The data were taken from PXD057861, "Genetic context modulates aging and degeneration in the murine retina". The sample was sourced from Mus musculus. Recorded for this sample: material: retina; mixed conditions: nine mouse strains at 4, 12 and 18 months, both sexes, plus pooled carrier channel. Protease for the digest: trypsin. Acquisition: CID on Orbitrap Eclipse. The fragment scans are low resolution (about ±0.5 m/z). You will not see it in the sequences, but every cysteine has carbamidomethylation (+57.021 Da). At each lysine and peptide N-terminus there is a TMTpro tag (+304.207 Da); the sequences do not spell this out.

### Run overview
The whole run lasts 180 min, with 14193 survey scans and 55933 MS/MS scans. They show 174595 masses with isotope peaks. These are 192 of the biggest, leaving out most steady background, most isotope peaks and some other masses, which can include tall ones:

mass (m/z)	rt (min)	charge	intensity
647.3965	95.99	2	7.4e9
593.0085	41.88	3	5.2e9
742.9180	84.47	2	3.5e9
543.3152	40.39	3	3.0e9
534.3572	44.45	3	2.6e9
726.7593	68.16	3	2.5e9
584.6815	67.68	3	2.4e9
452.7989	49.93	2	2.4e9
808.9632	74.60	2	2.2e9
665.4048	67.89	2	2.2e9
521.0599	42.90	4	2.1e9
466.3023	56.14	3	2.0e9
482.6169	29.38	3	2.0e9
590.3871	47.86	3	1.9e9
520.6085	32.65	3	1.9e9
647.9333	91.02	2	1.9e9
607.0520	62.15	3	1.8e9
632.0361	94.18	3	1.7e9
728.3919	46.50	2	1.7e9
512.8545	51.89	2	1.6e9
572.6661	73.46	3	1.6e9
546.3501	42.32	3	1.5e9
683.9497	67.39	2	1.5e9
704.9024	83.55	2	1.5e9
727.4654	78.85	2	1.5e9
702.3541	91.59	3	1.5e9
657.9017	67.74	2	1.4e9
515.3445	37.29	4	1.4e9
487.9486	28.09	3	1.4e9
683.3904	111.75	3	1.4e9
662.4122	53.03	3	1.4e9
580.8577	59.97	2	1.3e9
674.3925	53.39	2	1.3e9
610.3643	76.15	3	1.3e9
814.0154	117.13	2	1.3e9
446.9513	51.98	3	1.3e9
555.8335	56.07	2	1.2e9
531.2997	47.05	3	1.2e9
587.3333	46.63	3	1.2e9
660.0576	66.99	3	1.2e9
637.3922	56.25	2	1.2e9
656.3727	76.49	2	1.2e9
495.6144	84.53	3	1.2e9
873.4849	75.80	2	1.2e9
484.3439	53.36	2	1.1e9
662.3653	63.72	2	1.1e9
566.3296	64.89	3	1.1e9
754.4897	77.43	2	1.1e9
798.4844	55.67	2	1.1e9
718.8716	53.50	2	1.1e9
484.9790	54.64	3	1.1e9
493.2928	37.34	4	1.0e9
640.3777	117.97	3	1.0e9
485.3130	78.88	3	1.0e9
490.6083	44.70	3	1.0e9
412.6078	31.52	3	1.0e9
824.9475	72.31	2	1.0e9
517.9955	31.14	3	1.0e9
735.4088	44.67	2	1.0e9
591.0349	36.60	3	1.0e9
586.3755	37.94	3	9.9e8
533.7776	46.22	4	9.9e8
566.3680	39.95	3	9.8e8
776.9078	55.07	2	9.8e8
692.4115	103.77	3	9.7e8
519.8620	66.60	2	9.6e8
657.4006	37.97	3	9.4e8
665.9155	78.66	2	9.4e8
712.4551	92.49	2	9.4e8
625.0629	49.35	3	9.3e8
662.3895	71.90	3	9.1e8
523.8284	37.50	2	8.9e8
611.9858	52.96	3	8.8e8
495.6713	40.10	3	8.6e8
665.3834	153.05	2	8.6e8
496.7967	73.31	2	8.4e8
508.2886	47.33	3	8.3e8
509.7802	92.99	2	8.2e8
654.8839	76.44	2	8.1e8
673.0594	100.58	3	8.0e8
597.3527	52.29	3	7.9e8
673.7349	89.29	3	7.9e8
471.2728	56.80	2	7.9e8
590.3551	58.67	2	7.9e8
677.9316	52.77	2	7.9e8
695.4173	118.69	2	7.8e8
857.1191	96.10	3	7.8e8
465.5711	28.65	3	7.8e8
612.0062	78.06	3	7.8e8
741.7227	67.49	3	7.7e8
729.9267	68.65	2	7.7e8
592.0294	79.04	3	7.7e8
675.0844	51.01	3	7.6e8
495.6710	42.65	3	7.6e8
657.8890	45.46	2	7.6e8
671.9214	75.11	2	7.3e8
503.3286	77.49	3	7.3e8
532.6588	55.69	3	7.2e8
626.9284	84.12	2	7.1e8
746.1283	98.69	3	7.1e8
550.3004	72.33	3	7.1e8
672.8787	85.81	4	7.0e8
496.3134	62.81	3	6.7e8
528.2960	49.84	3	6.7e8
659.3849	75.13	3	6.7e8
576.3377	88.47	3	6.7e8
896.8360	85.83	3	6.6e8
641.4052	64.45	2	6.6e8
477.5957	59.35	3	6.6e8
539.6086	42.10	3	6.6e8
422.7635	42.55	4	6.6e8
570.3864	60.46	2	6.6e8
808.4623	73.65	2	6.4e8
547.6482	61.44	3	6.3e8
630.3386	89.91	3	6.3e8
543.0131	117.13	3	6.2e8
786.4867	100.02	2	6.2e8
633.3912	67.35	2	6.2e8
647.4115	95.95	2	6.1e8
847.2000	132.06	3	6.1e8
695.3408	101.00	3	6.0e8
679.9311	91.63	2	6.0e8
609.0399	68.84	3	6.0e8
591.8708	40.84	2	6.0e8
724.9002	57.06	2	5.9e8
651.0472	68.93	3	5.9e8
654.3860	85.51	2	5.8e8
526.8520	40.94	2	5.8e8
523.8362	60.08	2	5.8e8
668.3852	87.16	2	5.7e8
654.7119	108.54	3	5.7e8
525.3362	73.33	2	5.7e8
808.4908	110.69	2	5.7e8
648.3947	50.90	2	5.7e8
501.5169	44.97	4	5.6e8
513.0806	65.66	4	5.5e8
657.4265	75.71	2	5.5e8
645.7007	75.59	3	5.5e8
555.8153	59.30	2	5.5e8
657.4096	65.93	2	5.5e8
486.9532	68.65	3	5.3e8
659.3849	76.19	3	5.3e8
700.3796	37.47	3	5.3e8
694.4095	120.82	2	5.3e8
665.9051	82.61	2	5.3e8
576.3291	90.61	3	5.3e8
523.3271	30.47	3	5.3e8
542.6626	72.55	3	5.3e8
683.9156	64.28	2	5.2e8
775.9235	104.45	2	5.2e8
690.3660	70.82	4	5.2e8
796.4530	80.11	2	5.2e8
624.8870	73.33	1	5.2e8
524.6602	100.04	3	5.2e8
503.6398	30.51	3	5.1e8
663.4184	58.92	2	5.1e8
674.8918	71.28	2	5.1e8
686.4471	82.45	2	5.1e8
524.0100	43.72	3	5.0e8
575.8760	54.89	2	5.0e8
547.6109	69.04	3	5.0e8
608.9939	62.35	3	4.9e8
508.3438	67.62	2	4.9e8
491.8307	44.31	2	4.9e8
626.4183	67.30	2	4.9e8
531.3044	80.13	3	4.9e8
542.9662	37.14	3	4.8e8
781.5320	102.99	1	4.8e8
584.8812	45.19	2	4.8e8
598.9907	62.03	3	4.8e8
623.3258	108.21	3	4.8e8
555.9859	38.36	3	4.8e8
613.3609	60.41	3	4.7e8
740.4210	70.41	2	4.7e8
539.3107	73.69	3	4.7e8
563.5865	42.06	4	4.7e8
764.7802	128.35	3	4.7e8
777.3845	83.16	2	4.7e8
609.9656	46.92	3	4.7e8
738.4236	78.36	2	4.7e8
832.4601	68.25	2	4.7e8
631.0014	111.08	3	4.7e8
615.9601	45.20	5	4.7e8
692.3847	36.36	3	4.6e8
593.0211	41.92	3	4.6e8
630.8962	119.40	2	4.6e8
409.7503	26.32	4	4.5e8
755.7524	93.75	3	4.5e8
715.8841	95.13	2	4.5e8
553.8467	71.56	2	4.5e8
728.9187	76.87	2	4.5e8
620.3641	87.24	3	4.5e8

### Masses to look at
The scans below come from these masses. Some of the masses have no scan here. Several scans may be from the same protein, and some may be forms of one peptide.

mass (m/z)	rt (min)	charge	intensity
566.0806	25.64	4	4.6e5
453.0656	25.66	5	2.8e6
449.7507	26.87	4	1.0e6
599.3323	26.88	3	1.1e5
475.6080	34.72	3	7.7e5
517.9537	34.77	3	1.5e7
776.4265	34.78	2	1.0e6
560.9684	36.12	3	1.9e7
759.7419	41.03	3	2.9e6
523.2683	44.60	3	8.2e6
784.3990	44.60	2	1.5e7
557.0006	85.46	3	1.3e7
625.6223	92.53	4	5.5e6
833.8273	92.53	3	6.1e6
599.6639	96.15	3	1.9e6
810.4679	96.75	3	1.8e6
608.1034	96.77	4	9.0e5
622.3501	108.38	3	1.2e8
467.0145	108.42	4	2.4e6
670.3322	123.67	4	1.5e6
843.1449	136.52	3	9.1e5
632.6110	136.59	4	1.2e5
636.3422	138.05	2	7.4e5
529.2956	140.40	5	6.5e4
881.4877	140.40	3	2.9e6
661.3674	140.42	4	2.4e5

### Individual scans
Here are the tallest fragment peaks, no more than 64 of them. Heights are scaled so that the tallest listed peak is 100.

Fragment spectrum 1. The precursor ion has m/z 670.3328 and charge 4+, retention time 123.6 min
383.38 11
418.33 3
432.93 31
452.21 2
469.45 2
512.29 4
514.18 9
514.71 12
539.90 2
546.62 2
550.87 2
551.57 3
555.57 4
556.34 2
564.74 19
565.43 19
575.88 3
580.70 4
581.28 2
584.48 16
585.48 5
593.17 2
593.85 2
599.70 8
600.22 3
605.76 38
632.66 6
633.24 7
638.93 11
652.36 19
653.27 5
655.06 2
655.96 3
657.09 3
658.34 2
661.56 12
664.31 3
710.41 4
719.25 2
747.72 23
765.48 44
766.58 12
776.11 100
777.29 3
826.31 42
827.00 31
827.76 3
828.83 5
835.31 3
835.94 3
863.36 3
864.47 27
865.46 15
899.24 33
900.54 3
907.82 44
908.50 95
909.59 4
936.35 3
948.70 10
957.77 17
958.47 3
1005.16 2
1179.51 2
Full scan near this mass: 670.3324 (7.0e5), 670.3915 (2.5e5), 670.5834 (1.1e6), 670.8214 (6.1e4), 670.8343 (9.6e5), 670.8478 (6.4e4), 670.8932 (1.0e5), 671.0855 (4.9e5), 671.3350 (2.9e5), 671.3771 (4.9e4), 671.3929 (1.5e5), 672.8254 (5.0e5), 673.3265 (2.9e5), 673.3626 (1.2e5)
Peak annotations: 710.41 (y5); 936.35 (y7); 580.70 (y9++); 747.72 (y11++); 776.11 (y12++); 826.31 (y13++); 907.82 (y14++); 605.76 (y14+++); 957.77 (y15++); 638.93 (y15+++); 452.21 (b1); 652.36 (b3); 765.48 (b4); 383.38 (b4++); 864.47 (b5); 432.93 (b5++); 564.74 (b7++); 948.70 (y15-H2O++); 653.27 (b3 iso1); 766.58 (b4 iso1); 865.46 (b5 iso1)
Suggested sequence: FAELVYTGFWHSPECEFVR (0.99)

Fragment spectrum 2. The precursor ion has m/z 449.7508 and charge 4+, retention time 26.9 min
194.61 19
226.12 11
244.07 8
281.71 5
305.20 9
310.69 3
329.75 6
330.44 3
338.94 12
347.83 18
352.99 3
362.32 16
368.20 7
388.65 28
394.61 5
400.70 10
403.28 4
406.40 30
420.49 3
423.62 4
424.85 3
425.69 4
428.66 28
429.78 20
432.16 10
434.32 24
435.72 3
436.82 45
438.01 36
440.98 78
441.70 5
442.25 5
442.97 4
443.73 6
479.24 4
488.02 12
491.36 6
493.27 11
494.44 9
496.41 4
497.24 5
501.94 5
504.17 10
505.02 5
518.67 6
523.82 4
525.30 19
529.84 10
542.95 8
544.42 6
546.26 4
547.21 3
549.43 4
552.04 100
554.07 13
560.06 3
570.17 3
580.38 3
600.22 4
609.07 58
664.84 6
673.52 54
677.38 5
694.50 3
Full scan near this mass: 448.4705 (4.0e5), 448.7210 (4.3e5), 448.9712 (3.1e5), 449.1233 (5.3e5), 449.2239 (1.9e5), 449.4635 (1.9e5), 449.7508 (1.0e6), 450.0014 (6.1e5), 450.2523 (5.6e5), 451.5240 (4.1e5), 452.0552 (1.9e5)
Peak annotations: 226.12 (y1++); 580.38 (y2); 694.50 (y3); 347.83 (y3++); 362.32 (b1); 491.36 (b2); 388.65 (b4++); 488.02 (b6++); 552.04 (b7++); 609.07 (b8++); 673.52 (b9++); 434.32 (y1-NH3); 542.95 (b7-H2O++)
Suggested sequence: GEERPTQNEK (0.99)

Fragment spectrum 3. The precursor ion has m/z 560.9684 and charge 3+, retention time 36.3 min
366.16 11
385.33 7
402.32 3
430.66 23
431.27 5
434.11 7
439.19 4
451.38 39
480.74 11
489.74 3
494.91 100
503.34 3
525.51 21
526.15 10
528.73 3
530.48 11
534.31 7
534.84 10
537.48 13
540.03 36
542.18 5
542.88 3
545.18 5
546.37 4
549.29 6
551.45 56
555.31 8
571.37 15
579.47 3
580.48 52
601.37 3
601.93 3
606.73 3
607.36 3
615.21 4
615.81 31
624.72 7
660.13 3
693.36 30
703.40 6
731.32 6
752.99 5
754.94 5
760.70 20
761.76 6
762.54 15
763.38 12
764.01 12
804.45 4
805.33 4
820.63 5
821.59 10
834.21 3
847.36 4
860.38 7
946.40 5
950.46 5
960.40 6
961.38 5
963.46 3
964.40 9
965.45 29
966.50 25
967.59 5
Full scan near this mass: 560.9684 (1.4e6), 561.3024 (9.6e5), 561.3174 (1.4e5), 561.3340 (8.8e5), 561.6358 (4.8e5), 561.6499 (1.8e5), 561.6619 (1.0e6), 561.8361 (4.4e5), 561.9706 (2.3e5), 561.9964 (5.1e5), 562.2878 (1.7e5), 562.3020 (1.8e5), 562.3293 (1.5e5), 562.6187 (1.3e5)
Peak annotations: 451.38 (y1); 580.48 (y2); 693.36 (y3); 821.59 (y4); 571.37 (b2); 731.32 (b3); 366.16 (b3++); 860.38 (b4); 430.66 (b4++); 494.91 (b5++); 551.45 (b6++); 615.81 (b7++); 703.40 (a3)
Suggested sequence: EHCEQLEK (0.99)

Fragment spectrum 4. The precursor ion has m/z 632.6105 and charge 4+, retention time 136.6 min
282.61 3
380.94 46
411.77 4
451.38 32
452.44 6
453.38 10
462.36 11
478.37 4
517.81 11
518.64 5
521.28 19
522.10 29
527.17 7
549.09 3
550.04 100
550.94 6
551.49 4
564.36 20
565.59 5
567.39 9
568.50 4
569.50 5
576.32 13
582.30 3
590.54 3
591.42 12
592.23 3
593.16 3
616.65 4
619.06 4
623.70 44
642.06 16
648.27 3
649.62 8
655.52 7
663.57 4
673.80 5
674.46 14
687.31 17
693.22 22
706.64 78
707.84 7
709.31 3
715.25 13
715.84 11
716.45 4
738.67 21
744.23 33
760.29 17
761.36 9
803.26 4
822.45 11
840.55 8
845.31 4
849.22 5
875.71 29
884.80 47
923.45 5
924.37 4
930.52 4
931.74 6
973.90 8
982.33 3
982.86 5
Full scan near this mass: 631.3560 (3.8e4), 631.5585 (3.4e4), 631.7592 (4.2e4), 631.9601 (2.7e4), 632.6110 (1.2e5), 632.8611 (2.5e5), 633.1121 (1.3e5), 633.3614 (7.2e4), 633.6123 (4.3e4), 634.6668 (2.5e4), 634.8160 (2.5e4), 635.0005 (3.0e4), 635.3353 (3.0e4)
Peak annotations: 451.38 (y1); 564.36 (y2); 663.57 (y3); 760.29 (y4); 380.94 (y4++); 550.04 (y8++); 623.70 (y9++); 738.67 (y11++); 709.31 (b3); 822.45 (b4); 923.45 (b5); 462.36 (b5++); 591.42 (b7++); 642.06 (b8++); 715.25 (b9++); 744.23 (b10++); 884.80 (b13++); 706.64 (b9-H2O++); 875.71 (b13-H2O++); 521.28 (a2 or y7++); 452.44 (y1 iso1); 761.36 (y4 iso1)
Suggested sequence: MLCITEETFGPLAPVIK (0.99)

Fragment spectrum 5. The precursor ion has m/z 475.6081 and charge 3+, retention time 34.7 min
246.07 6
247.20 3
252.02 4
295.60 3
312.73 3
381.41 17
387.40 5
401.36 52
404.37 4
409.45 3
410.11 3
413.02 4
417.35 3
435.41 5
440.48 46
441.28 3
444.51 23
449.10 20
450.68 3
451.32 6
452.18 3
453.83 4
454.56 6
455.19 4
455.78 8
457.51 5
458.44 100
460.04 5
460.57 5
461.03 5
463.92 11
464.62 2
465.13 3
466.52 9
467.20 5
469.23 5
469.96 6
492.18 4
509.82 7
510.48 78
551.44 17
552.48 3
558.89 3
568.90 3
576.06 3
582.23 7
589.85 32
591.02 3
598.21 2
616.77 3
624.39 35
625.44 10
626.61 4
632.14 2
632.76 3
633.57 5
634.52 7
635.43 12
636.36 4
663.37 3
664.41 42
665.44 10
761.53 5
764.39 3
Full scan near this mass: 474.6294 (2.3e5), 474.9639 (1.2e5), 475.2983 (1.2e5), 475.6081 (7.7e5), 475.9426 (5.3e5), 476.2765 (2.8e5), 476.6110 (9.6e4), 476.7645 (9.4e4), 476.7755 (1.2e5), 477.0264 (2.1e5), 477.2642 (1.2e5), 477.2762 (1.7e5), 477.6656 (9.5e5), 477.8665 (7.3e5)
Peak annotations: 510.48 (y4); 624.39 (y5); 761.53 (y6); 381.41 (y6++); 404.37 (b1); 551.44 (b2); 664.41 (b3); 401.36 (b4++); 458.44 (b5++); 552.48 (b2 iso1); 625.44 (y5 iso1); 665.44 (b3 iso1)
Suggested sequence: VFIHNPHTR (0.99)

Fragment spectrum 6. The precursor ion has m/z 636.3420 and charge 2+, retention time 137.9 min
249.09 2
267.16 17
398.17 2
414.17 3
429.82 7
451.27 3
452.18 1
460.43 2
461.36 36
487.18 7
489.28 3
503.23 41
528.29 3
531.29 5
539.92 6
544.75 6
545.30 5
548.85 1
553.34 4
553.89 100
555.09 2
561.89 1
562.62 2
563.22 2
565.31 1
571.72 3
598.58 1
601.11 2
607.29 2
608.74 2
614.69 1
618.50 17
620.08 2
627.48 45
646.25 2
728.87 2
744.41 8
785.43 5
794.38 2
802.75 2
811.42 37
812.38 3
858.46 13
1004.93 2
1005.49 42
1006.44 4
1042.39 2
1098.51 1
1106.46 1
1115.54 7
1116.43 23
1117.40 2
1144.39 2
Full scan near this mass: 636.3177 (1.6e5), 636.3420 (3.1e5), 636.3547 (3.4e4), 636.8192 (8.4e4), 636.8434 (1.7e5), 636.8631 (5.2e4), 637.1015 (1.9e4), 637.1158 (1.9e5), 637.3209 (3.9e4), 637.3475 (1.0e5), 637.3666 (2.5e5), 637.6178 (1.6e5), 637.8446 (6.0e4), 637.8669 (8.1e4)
Peak annotations: 267.16 (y2); 414.17 (y3); 528.29 (y4); 811.42 (y6); 461.36 (b2); 744.41 (b4); 858.46 (b5); 1005.49 (b6); 249.09 (y2-H2O); 627.48 (p-H2O++); 812.38 (y6 iso1); 1006.44 (b6 iso1)
Suggested sequence: GVPWNFTF (0.99)

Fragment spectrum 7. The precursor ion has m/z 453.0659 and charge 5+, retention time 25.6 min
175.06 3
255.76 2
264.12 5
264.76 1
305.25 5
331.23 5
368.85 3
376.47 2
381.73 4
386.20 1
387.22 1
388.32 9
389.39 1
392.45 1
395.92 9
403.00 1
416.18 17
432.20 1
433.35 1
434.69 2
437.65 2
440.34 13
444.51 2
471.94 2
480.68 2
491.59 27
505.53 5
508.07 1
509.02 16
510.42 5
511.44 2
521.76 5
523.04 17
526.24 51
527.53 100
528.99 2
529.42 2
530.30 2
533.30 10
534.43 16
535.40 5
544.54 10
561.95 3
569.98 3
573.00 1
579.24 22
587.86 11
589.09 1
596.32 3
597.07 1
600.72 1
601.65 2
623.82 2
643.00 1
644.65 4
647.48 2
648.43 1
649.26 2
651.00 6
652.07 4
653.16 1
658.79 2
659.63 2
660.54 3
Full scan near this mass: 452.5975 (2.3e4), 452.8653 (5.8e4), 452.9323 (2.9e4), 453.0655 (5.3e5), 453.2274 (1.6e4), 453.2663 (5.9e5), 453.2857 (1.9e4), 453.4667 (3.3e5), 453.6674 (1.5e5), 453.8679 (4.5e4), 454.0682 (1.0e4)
Peak annotations: 527.53 (y4); 416.18 (y8+++); 491.59 (y10+++); 505.53 (b2); 395.92 (b4++); 509.02 (b6++); 510.42 (y4-NH3); 544.54 (b7++ or y6++); 587.86 (b8++ or y7++); 511.44 (y4-NH3 iso1)
Suggested sequence: AEREPEASQKPVRR (0.99)

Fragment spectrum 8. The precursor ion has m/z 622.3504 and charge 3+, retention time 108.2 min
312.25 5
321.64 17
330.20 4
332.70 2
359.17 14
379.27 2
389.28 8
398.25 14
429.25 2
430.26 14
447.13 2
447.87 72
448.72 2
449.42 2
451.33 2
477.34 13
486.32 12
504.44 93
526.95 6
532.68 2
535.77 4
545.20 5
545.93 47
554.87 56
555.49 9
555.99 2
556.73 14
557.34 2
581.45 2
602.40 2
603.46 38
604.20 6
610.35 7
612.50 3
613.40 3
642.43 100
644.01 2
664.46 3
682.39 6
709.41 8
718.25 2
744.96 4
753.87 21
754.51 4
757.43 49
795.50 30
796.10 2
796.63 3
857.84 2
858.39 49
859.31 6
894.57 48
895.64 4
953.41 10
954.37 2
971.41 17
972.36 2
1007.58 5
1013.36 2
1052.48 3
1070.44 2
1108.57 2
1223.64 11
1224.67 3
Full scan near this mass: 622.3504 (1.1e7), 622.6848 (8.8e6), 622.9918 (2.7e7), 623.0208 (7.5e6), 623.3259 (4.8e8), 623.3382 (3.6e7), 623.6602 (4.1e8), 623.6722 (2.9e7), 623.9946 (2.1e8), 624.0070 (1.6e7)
Peak annotations: 359.17 (y3); 430.26 (y4); 545.20 (y5); 642.43 (y6); 321.64 (y6++); 757.43 (y7); 858.39 (y8); 971.41 (y9); 486.32 (y9++); 1070.44 (y10); 535.77 (y10++); 581.45 (b2); 682.39 (b3); 795.50 (b4); 398.25 (b4++); 894.57 (b5); 447.87 (b5++); 1007.58 (b6); 504.44 (b6++); 554.87 (b7++); 1223.64 (b8); 612.50 (b8++); 753.87 (b11++); 477.34 (y9-H2O++); 664.46 (b3-H2O); 545.93 (b7-H2O++); 603.46 (b8-H2O++); 709.41 (b10-H2O++); 744.96 (b11-H2O++); 859.31 (y8 iso1); 895.64 (b5 iso1); 972.36 (y9 iso1); 1224.67 (b8 iso1)
Suggested sequence: LYTLVLTDPDAPSR (0.99)

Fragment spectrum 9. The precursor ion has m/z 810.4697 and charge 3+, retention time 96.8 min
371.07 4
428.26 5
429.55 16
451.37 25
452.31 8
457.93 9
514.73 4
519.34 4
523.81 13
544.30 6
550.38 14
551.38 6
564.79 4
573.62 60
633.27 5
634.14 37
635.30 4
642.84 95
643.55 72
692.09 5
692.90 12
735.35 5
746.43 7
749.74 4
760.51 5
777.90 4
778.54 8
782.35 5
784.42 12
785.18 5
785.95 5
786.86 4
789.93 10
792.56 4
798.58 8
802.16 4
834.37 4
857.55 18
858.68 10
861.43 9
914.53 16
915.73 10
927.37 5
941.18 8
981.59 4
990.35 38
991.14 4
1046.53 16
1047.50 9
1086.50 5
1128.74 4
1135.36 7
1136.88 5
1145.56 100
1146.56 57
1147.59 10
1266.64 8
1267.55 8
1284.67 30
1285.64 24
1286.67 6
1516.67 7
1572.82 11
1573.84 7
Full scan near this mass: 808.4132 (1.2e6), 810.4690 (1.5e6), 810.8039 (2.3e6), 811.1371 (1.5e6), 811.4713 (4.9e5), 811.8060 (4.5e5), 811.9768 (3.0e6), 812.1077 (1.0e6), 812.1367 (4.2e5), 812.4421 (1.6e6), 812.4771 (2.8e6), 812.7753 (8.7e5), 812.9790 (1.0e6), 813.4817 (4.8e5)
Peak annotations: 451.37 (y1); 550.38 (y2); 760.51 (y4); 857.55 (y5); 429.55 (y5++); 914.53 (y6); 457.93 (y6++); 1086.50 (y8); 1284.67 (y10); 642.84 (y10++); 692.90 (y11++); 519.34 (b2); 633.27 (b3); 746.43 (b4); 861.43 (b5); 1046.53 (b7); 523.81 (b7++); 1145.56 (b8); 1572.82 (b13); 990.35 (b17++); 777.90 (b13-H2O++); 452.31 (y1 iso1); 551.38 (y2 iso1); 858.68 (y5 iso1); 1047.50 (b7 iso1); 1146.56 (b8 iso1); 1285.64 (y10 iso1); 1573.84 (b13 iso1)
Suggested sequence: TLNIN(+0.98)GQVPTGDGPPLVK (0.95)

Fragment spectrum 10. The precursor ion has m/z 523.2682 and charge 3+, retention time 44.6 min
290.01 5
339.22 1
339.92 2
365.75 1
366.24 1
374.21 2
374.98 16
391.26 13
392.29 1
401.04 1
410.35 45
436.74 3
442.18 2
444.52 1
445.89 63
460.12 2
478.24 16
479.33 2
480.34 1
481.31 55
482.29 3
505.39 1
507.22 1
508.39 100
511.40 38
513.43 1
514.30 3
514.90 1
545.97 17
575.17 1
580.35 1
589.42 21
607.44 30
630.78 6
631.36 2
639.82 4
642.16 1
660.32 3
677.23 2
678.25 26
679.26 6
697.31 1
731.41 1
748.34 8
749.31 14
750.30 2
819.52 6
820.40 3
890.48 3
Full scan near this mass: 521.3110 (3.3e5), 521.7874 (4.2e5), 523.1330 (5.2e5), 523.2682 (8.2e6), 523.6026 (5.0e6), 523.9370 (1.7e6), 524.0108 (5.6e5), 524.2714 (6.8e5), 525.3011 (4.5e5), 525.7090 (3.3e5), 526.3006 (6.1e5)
Peak annotations: 290.01 (y2); 391.26 (y3); 478.24 (y4); 607.44 (y5); 678.25 (y6); 749.31 (y7); 748.34 (b5); 819.52 (b6); 410.35 (b6++); 890.48 (b7); 445.89 (b7++); 481.31 (b8++); 545.97 (b9++); 639.82 (b11++); 436.74 (b7-H2O++); 630.78 (b11-H2O++); 374.98 (y7++ or b5++); 479.33 (y4 iso1); 679.26 (y6 iso1); 750.30 (y7 iso1)
Suggested sequence: SLDGAAAAESTDR (0.99)

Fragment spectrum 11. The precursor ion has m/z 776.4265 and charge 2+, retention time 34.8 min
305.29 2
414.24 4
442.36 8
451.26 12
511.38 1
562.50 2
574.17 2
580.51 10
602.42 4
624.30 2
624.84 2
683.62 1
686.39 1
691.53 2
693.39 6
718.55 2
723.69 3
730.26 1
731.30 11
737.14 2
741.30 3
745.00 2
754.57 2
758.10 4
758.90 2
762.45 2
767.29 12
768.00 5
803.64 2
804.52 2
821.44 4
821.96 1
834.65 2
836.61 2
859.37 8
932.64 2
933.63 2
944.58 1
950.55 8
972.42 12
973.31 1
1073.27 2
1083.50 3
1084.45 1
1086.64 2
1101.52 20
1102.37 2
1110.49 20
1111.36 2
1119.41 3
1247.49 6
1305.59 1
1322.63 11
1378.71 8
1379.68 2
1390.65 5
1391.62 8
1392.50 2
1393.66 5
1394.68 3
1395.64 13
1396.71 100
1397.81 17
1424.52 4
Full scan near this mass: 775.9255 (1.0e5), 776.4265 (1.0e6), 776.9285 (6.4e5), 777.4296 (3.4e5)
Against scan 3, the neutral mass is about 129.04 Da lighter. Shared peaks include that scan's y1, y2, y3 and y4. Shifted by that mass: that scan's b2 to 442.36 (b1 here), b3 to 602.42 (b2 here), b4 to 731.30 (b3 here).
Peak annotations: 451.26 (y1); 580.51 (y2); 693.39 (y3); 821.44 (y4); 950.55 (y5); 1110.49 (y6); 442.36 (b1); 602.42 (b2); 731.30 (b3); 859.37 (b4); 972.42 (b5); 1101.52 (b6); 933.63 (y5-NH3); 1083.50 (b6-H2O); 414.24 (a1); 767.29 (p-H2O++); 973.31 (b5 iso1); 1102.37 (b6 iso1); 1111.36 (y6 iso1)
Suggested sequence: HCEQLEK (0.99)

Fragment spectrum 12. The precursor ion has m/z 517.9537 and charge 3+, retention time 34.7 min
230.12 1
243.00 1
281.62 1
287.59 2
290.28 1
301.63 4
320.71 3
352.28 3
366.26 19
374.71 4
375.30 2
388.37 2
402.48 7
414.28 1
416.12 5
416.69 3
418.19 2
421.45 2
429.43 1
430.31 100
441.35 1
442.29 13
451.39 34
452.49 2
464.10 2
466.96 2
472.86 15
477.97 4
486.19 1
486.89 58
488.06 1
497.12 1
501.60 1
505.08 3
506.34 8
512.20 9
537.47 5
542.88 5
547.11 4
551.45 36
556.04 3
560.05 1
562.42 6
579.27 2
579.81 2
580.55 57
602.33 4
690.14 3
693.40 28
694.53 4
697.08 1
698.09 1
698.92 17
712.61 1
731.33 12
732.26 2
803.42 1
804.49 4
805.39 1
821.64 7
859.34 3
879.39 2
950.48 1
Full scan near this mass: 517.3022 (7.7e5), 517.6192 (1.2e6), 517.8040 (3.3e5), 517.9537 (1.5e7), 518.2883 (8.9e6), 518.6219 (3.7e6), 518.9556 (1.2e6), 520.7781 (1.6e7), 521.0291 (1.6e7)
The same neutral mass as scan 11, in a different charge state and at about the same time. The peaks in common include that scan's b1, b2, b3, b4, y1, y2, y3 and y4.
Peak annotations: 451.39 (y1); 580.55 (y2); 693.40 (y3); 821.64 (y4); 556.04 (y6++); 442.29 (b1); 602.33 (b2); 301.63 (b2++); 731.33 (b3); 366.26 (b3++); 859.34 (b4); 430.31 (b4++); 486.89 (b5++); 551.45 (b6++); 562.42 (y2-H2O); 804.49 (y4-NH3); 512.20 (p-H2O+++); 452.49 (y1 iso1); 694.53 (y3 iso1); 732.26 (b3 iso1); 805.39 (y4-NH3 iso1)
Suggested sequence: HCEQLEK (0.99)

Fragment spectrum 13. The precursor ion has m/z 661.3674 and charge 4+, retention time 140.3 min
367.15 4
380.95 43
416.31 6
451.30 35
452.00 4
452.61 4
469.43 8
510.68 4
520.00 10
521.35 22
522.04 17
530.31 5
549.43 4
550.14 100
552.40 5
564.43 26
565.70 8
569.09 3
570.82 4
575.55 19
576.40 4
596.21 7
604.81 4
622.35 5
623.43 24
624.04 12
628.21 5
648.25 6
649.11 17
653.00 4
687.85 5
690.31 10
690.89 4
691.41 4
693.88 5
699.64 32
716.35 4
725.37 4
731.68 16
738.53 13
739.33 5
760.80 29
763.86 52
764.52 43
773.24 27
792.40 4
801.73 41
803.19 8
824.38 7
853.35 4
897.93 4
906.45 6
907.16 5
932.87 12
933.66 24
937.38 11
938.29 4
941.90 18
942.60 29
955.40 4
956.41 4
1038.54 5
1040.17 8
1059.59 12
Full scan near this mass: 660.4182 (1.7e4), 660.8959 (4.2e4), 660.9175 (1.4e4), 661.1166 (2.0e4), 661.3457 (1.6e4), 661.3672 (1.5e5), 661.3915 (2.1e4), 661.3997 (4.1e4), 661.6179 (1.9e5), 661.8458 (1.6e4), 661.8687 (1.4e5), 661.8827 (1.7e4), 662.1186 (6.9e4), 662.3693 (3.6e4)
Against scan 4, this peptide measures about 115.03 Da heavier. Shared peaks include that scan's y1, y2, y4++, y8++, y9++ and y11++. Moved by the same mass, divided by the ion's charge: that scan's b3 to 824.38 (b4 here), b4 to 937.38 (b5 here), b5 to 1038.54 (b6 here), b5++ to 520.00 (b6++ here), b7++ to 649.11 (b8++ here).
Peak annotations: 451.30 (y1); 564.43 (y2); 380.95 (y4++); 521.35 (y7++); 550.14 (y8++); 623.43 (y9++); 738.53 (y11++); 803.19 (y12++); 824.38 (b4); 937.38 (b5); 1038.54 (b6); 520.00 (b6++); 649.11 (b8++); 699.64 (b9++); 773.24 (b10++); 801.73 (b11++); 941.90 (b14++); 1040.17 (b16++); 690.31 (b9-H2O++); 763.86 (b10-H2O++); 932.87 (b14-H2O++); 938.29 (b5 iso1)
Suggested sequence: DMLCITEETFGPLAPVIK (0.99)

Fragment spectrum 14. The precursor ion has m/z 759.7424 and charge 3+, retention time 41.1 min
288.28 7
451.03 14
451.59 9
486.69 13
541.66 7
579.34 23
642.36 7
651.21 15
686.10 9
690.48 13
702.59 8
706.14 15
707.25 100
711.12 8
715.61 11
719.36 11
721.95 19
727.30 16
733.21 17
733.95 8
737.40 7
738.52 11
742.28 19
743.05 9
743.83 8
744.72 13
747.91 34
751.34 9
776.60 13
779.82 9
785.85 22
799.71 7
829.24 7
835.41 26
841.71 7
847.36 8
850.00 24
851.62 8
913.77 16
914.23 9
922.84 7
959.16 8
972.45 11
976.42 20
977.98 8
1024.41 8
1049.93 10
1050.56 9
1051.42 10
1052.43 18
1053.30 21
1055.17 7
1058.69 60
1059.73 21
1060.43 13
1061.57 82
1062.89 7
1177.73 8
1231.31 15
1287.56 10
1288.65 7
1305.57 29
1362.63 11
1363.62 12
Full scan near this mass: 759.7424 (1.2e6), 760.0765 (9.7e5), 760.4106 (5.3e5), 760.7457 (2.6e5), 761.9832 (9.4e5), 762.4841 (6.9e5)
Peak annotations: 579.34 (y2); 707.25 (y3); 835.41 (y4); 972.45 (y5); 486.69 (y5++); 651.21 (y8++); 751.34 (y10++); 851.62 (y12++); 847.36 (b6); 976.42 (b7); 1305.57 (b10); 721.95 (b11++); 785.85 (b12++); 850.00 (b13++); 913.77 (b14++); 642.36 (y8-H2O++); 742.28 (y10-H2O++); 1287.56 (b10-H2O); 1288.65 (b10-H2O iso1)
Suggested sequence: SLAAEAENSQHQQQK (0.99)

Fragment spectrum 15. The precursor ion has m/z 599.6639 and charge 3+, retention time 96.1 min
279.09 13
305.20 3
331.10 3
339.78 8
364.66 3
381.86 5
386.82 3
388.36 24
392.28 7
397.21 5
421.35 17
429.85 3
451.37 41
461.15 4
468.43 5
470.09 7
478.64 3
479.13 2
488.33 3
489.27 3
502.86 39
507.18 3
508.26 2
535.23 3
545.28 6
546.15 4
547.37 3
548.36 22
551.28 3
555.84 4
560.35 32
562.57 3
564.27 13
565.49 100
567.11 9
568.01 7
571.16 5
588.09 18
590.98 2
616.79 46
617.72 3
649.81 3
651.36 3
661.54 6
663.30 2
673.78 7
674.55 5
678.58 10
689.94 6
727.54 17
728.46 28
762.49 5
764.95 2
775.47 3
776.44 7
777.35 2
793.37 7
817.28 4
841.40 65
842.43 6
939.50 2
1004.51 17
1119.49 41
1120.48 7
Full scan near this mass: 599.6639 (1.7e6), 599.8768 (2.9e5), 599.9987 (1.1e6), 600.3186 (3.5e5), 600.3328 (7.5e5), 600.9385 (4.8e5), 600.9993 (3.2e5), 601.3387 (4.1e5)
Peak annotations: 451.37 (y1); 565.49 (y2); 678.58 (y3); 793.37 (y4); 397.21 (y4++); 468.43 (b1); 728.46 (b3); 841.40 (b4); 421.35 (b4++); 1004.51 (b5); 502.86 (b5++); 1119.49 (b6); 560.35 (b6++); 616.79 (b7++); 548.36 (y2-NH3); 388.36 (y4-H2O++); 842.43 (b4 iso1); 1120.48 (b6 iso1)
Suggested sequence: YMELYDLNK (0.99)

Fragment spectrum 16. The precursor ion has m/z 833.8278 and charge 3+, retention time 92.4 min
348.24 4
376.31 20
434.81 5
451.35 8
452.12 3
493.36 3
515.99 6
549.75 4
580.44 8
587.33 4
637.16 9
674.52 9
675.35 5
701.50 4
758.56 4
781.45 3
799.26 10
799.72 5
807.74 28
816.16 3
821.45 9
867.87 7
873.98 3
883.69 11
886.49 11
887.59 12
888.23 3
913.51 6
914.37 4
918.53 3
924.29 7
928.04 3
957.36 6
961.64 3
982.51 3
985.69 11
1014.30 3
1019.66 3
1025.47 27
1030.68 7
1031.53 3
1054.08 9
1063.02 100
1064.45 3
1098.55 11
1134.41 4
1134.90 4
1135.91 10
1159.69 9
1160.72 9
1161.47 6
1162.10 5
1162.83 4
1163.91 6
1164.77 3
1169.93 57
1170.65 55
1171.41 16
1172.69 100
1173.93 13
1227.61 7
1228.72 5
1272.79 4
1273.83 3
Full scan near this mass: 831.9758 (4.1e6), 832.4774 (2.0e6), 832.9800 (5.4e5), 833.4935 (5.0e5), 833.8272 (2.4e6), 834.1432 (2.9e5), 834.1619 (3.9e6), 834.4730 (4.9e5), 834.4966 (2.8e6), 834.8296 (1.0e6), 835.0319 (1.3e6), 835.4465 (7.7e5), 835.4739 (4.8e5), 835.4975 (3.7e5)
Peak annotations: 451.35 (y1); 883.69 (y2); 1030.68 (y3); 1159.69 (y4); 580.44 (y4++); 1272.79 (y5); 637.16 (y5++); 807.74 (y8++); 913.51 (y10++); 957.36 (y11++); 1014.30 (y12++); 1063.02 (y13++); 376.31 (b1); 587.33 (b3); 674.52 (b4); 886.49 (b6); 985.69 (b7); 493.36 (b7++); 1098.55 (b8); 1227.61 (b9); 1025.47 (b13++); 348.24 (a1); 675.35 (b4 iso1); 1031.53 (y3 iso1); 1228.72 (b9 iso1); 1273.83 (y5 iso1)
Suggested sequence: APNSPDVLEIEFKK (0.99)

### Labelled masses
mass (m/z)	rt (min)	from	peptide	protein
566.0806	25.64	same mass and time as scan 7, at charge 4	AEREPEASQKPVRR	Epb41
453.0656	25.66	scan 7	AEREPEASQKPVRR	Epb41
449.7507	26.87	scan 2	GEERPTQNEK	Hnrnpm
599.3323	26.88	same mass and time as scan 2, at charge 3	GEERPTQNEK	Hnrnpm
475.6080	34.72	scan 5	VFIHNPHTR	Bbs2
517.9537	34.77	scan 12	HCEQLEK	Uqcrh
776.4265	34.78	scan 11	HCEQLEK	Uqcrh
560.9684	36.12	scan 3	EHCEQLEK	Uqcrh
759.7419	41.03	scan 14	SLAAEAENSQHQQQK	Epb41
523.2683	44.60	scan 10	SLDGAAAAESTDR	Epb41
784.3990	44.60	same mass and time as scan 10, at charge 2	SLDGAAAAESTDR	Epb41
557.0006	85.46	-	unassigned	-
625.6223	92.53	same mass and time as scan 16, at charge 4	APNSPDVLEIEFKK	Ass1
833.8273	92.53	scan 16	APNSPDVLEIEFKK	Ass1
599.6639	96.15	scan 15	YMELYDLNK	Bbs2
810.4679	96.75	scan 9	TLNIN(+0.98)GQVPTGDGPPLVK	Epb41
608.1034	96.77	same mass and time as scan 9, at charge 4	TLNIN(+0.98)GQVPTGDGPPLVK	Epb41
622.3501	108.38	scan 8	LYTLVLTDPDAPSR	Pebp1
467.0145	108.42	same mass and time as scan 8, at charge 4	LYTLVLTDPDAPSR	Pebp1
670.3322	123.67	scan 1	FAELVYTGFWHSPECEFVR	Ass1
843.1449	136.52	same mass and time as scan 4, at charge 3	MLCITEETFGPLAPVIK	Aldh5a1
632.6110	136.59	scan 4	MLCITEETFGPLAPVIK	Aldh5a1
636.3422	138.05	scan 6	GVPWNFTF	Epb41
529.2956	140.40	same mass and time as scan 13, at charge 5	DMLCITEETFGPLAPVIK	Aldh5a1
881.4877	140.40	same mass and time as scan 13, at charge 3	DMLCITEETFGPLAPVIK	Aldh5a1
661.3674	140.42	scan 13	DMLCITEETFGPLAPVIK	Aldh5a1

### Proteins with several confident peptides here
- Scans 1 and 16: 2 peptides of Argininosuccinate synthase (Ass1, P16460). These scans cover residues 216-229 and 317-335 of its 412 residues.
- Scans 3, 11 and 12: 2 peptides of Cytochrome b-c1 complex subunit 6, mitochondrial (Uqcrh, P99028). These scans cover residues 33-40 of its 89 residues.
- Scans 4 and 13: 2 peptides of Succinate-semialdehyde dehydrogenase, mitochondrial (Aldh5a1, Q8BWF0). These scans cover residues 419-436 of its 523 residues.
- Scans 5 and 15: 2 peptides of BBSome complex member BBS2 (Bbs2, Q9CWF6). These scans cover residues 40-48 and 644-652 of its 721 residues.
- Scans 6, 7, 9, 10 and 14: 5 peptides of Protein 4.1 (Epb41, P48193). These scans cover residues 6-20, 194-207, 278-285, 543-555 and 710-727 of its 858 residues.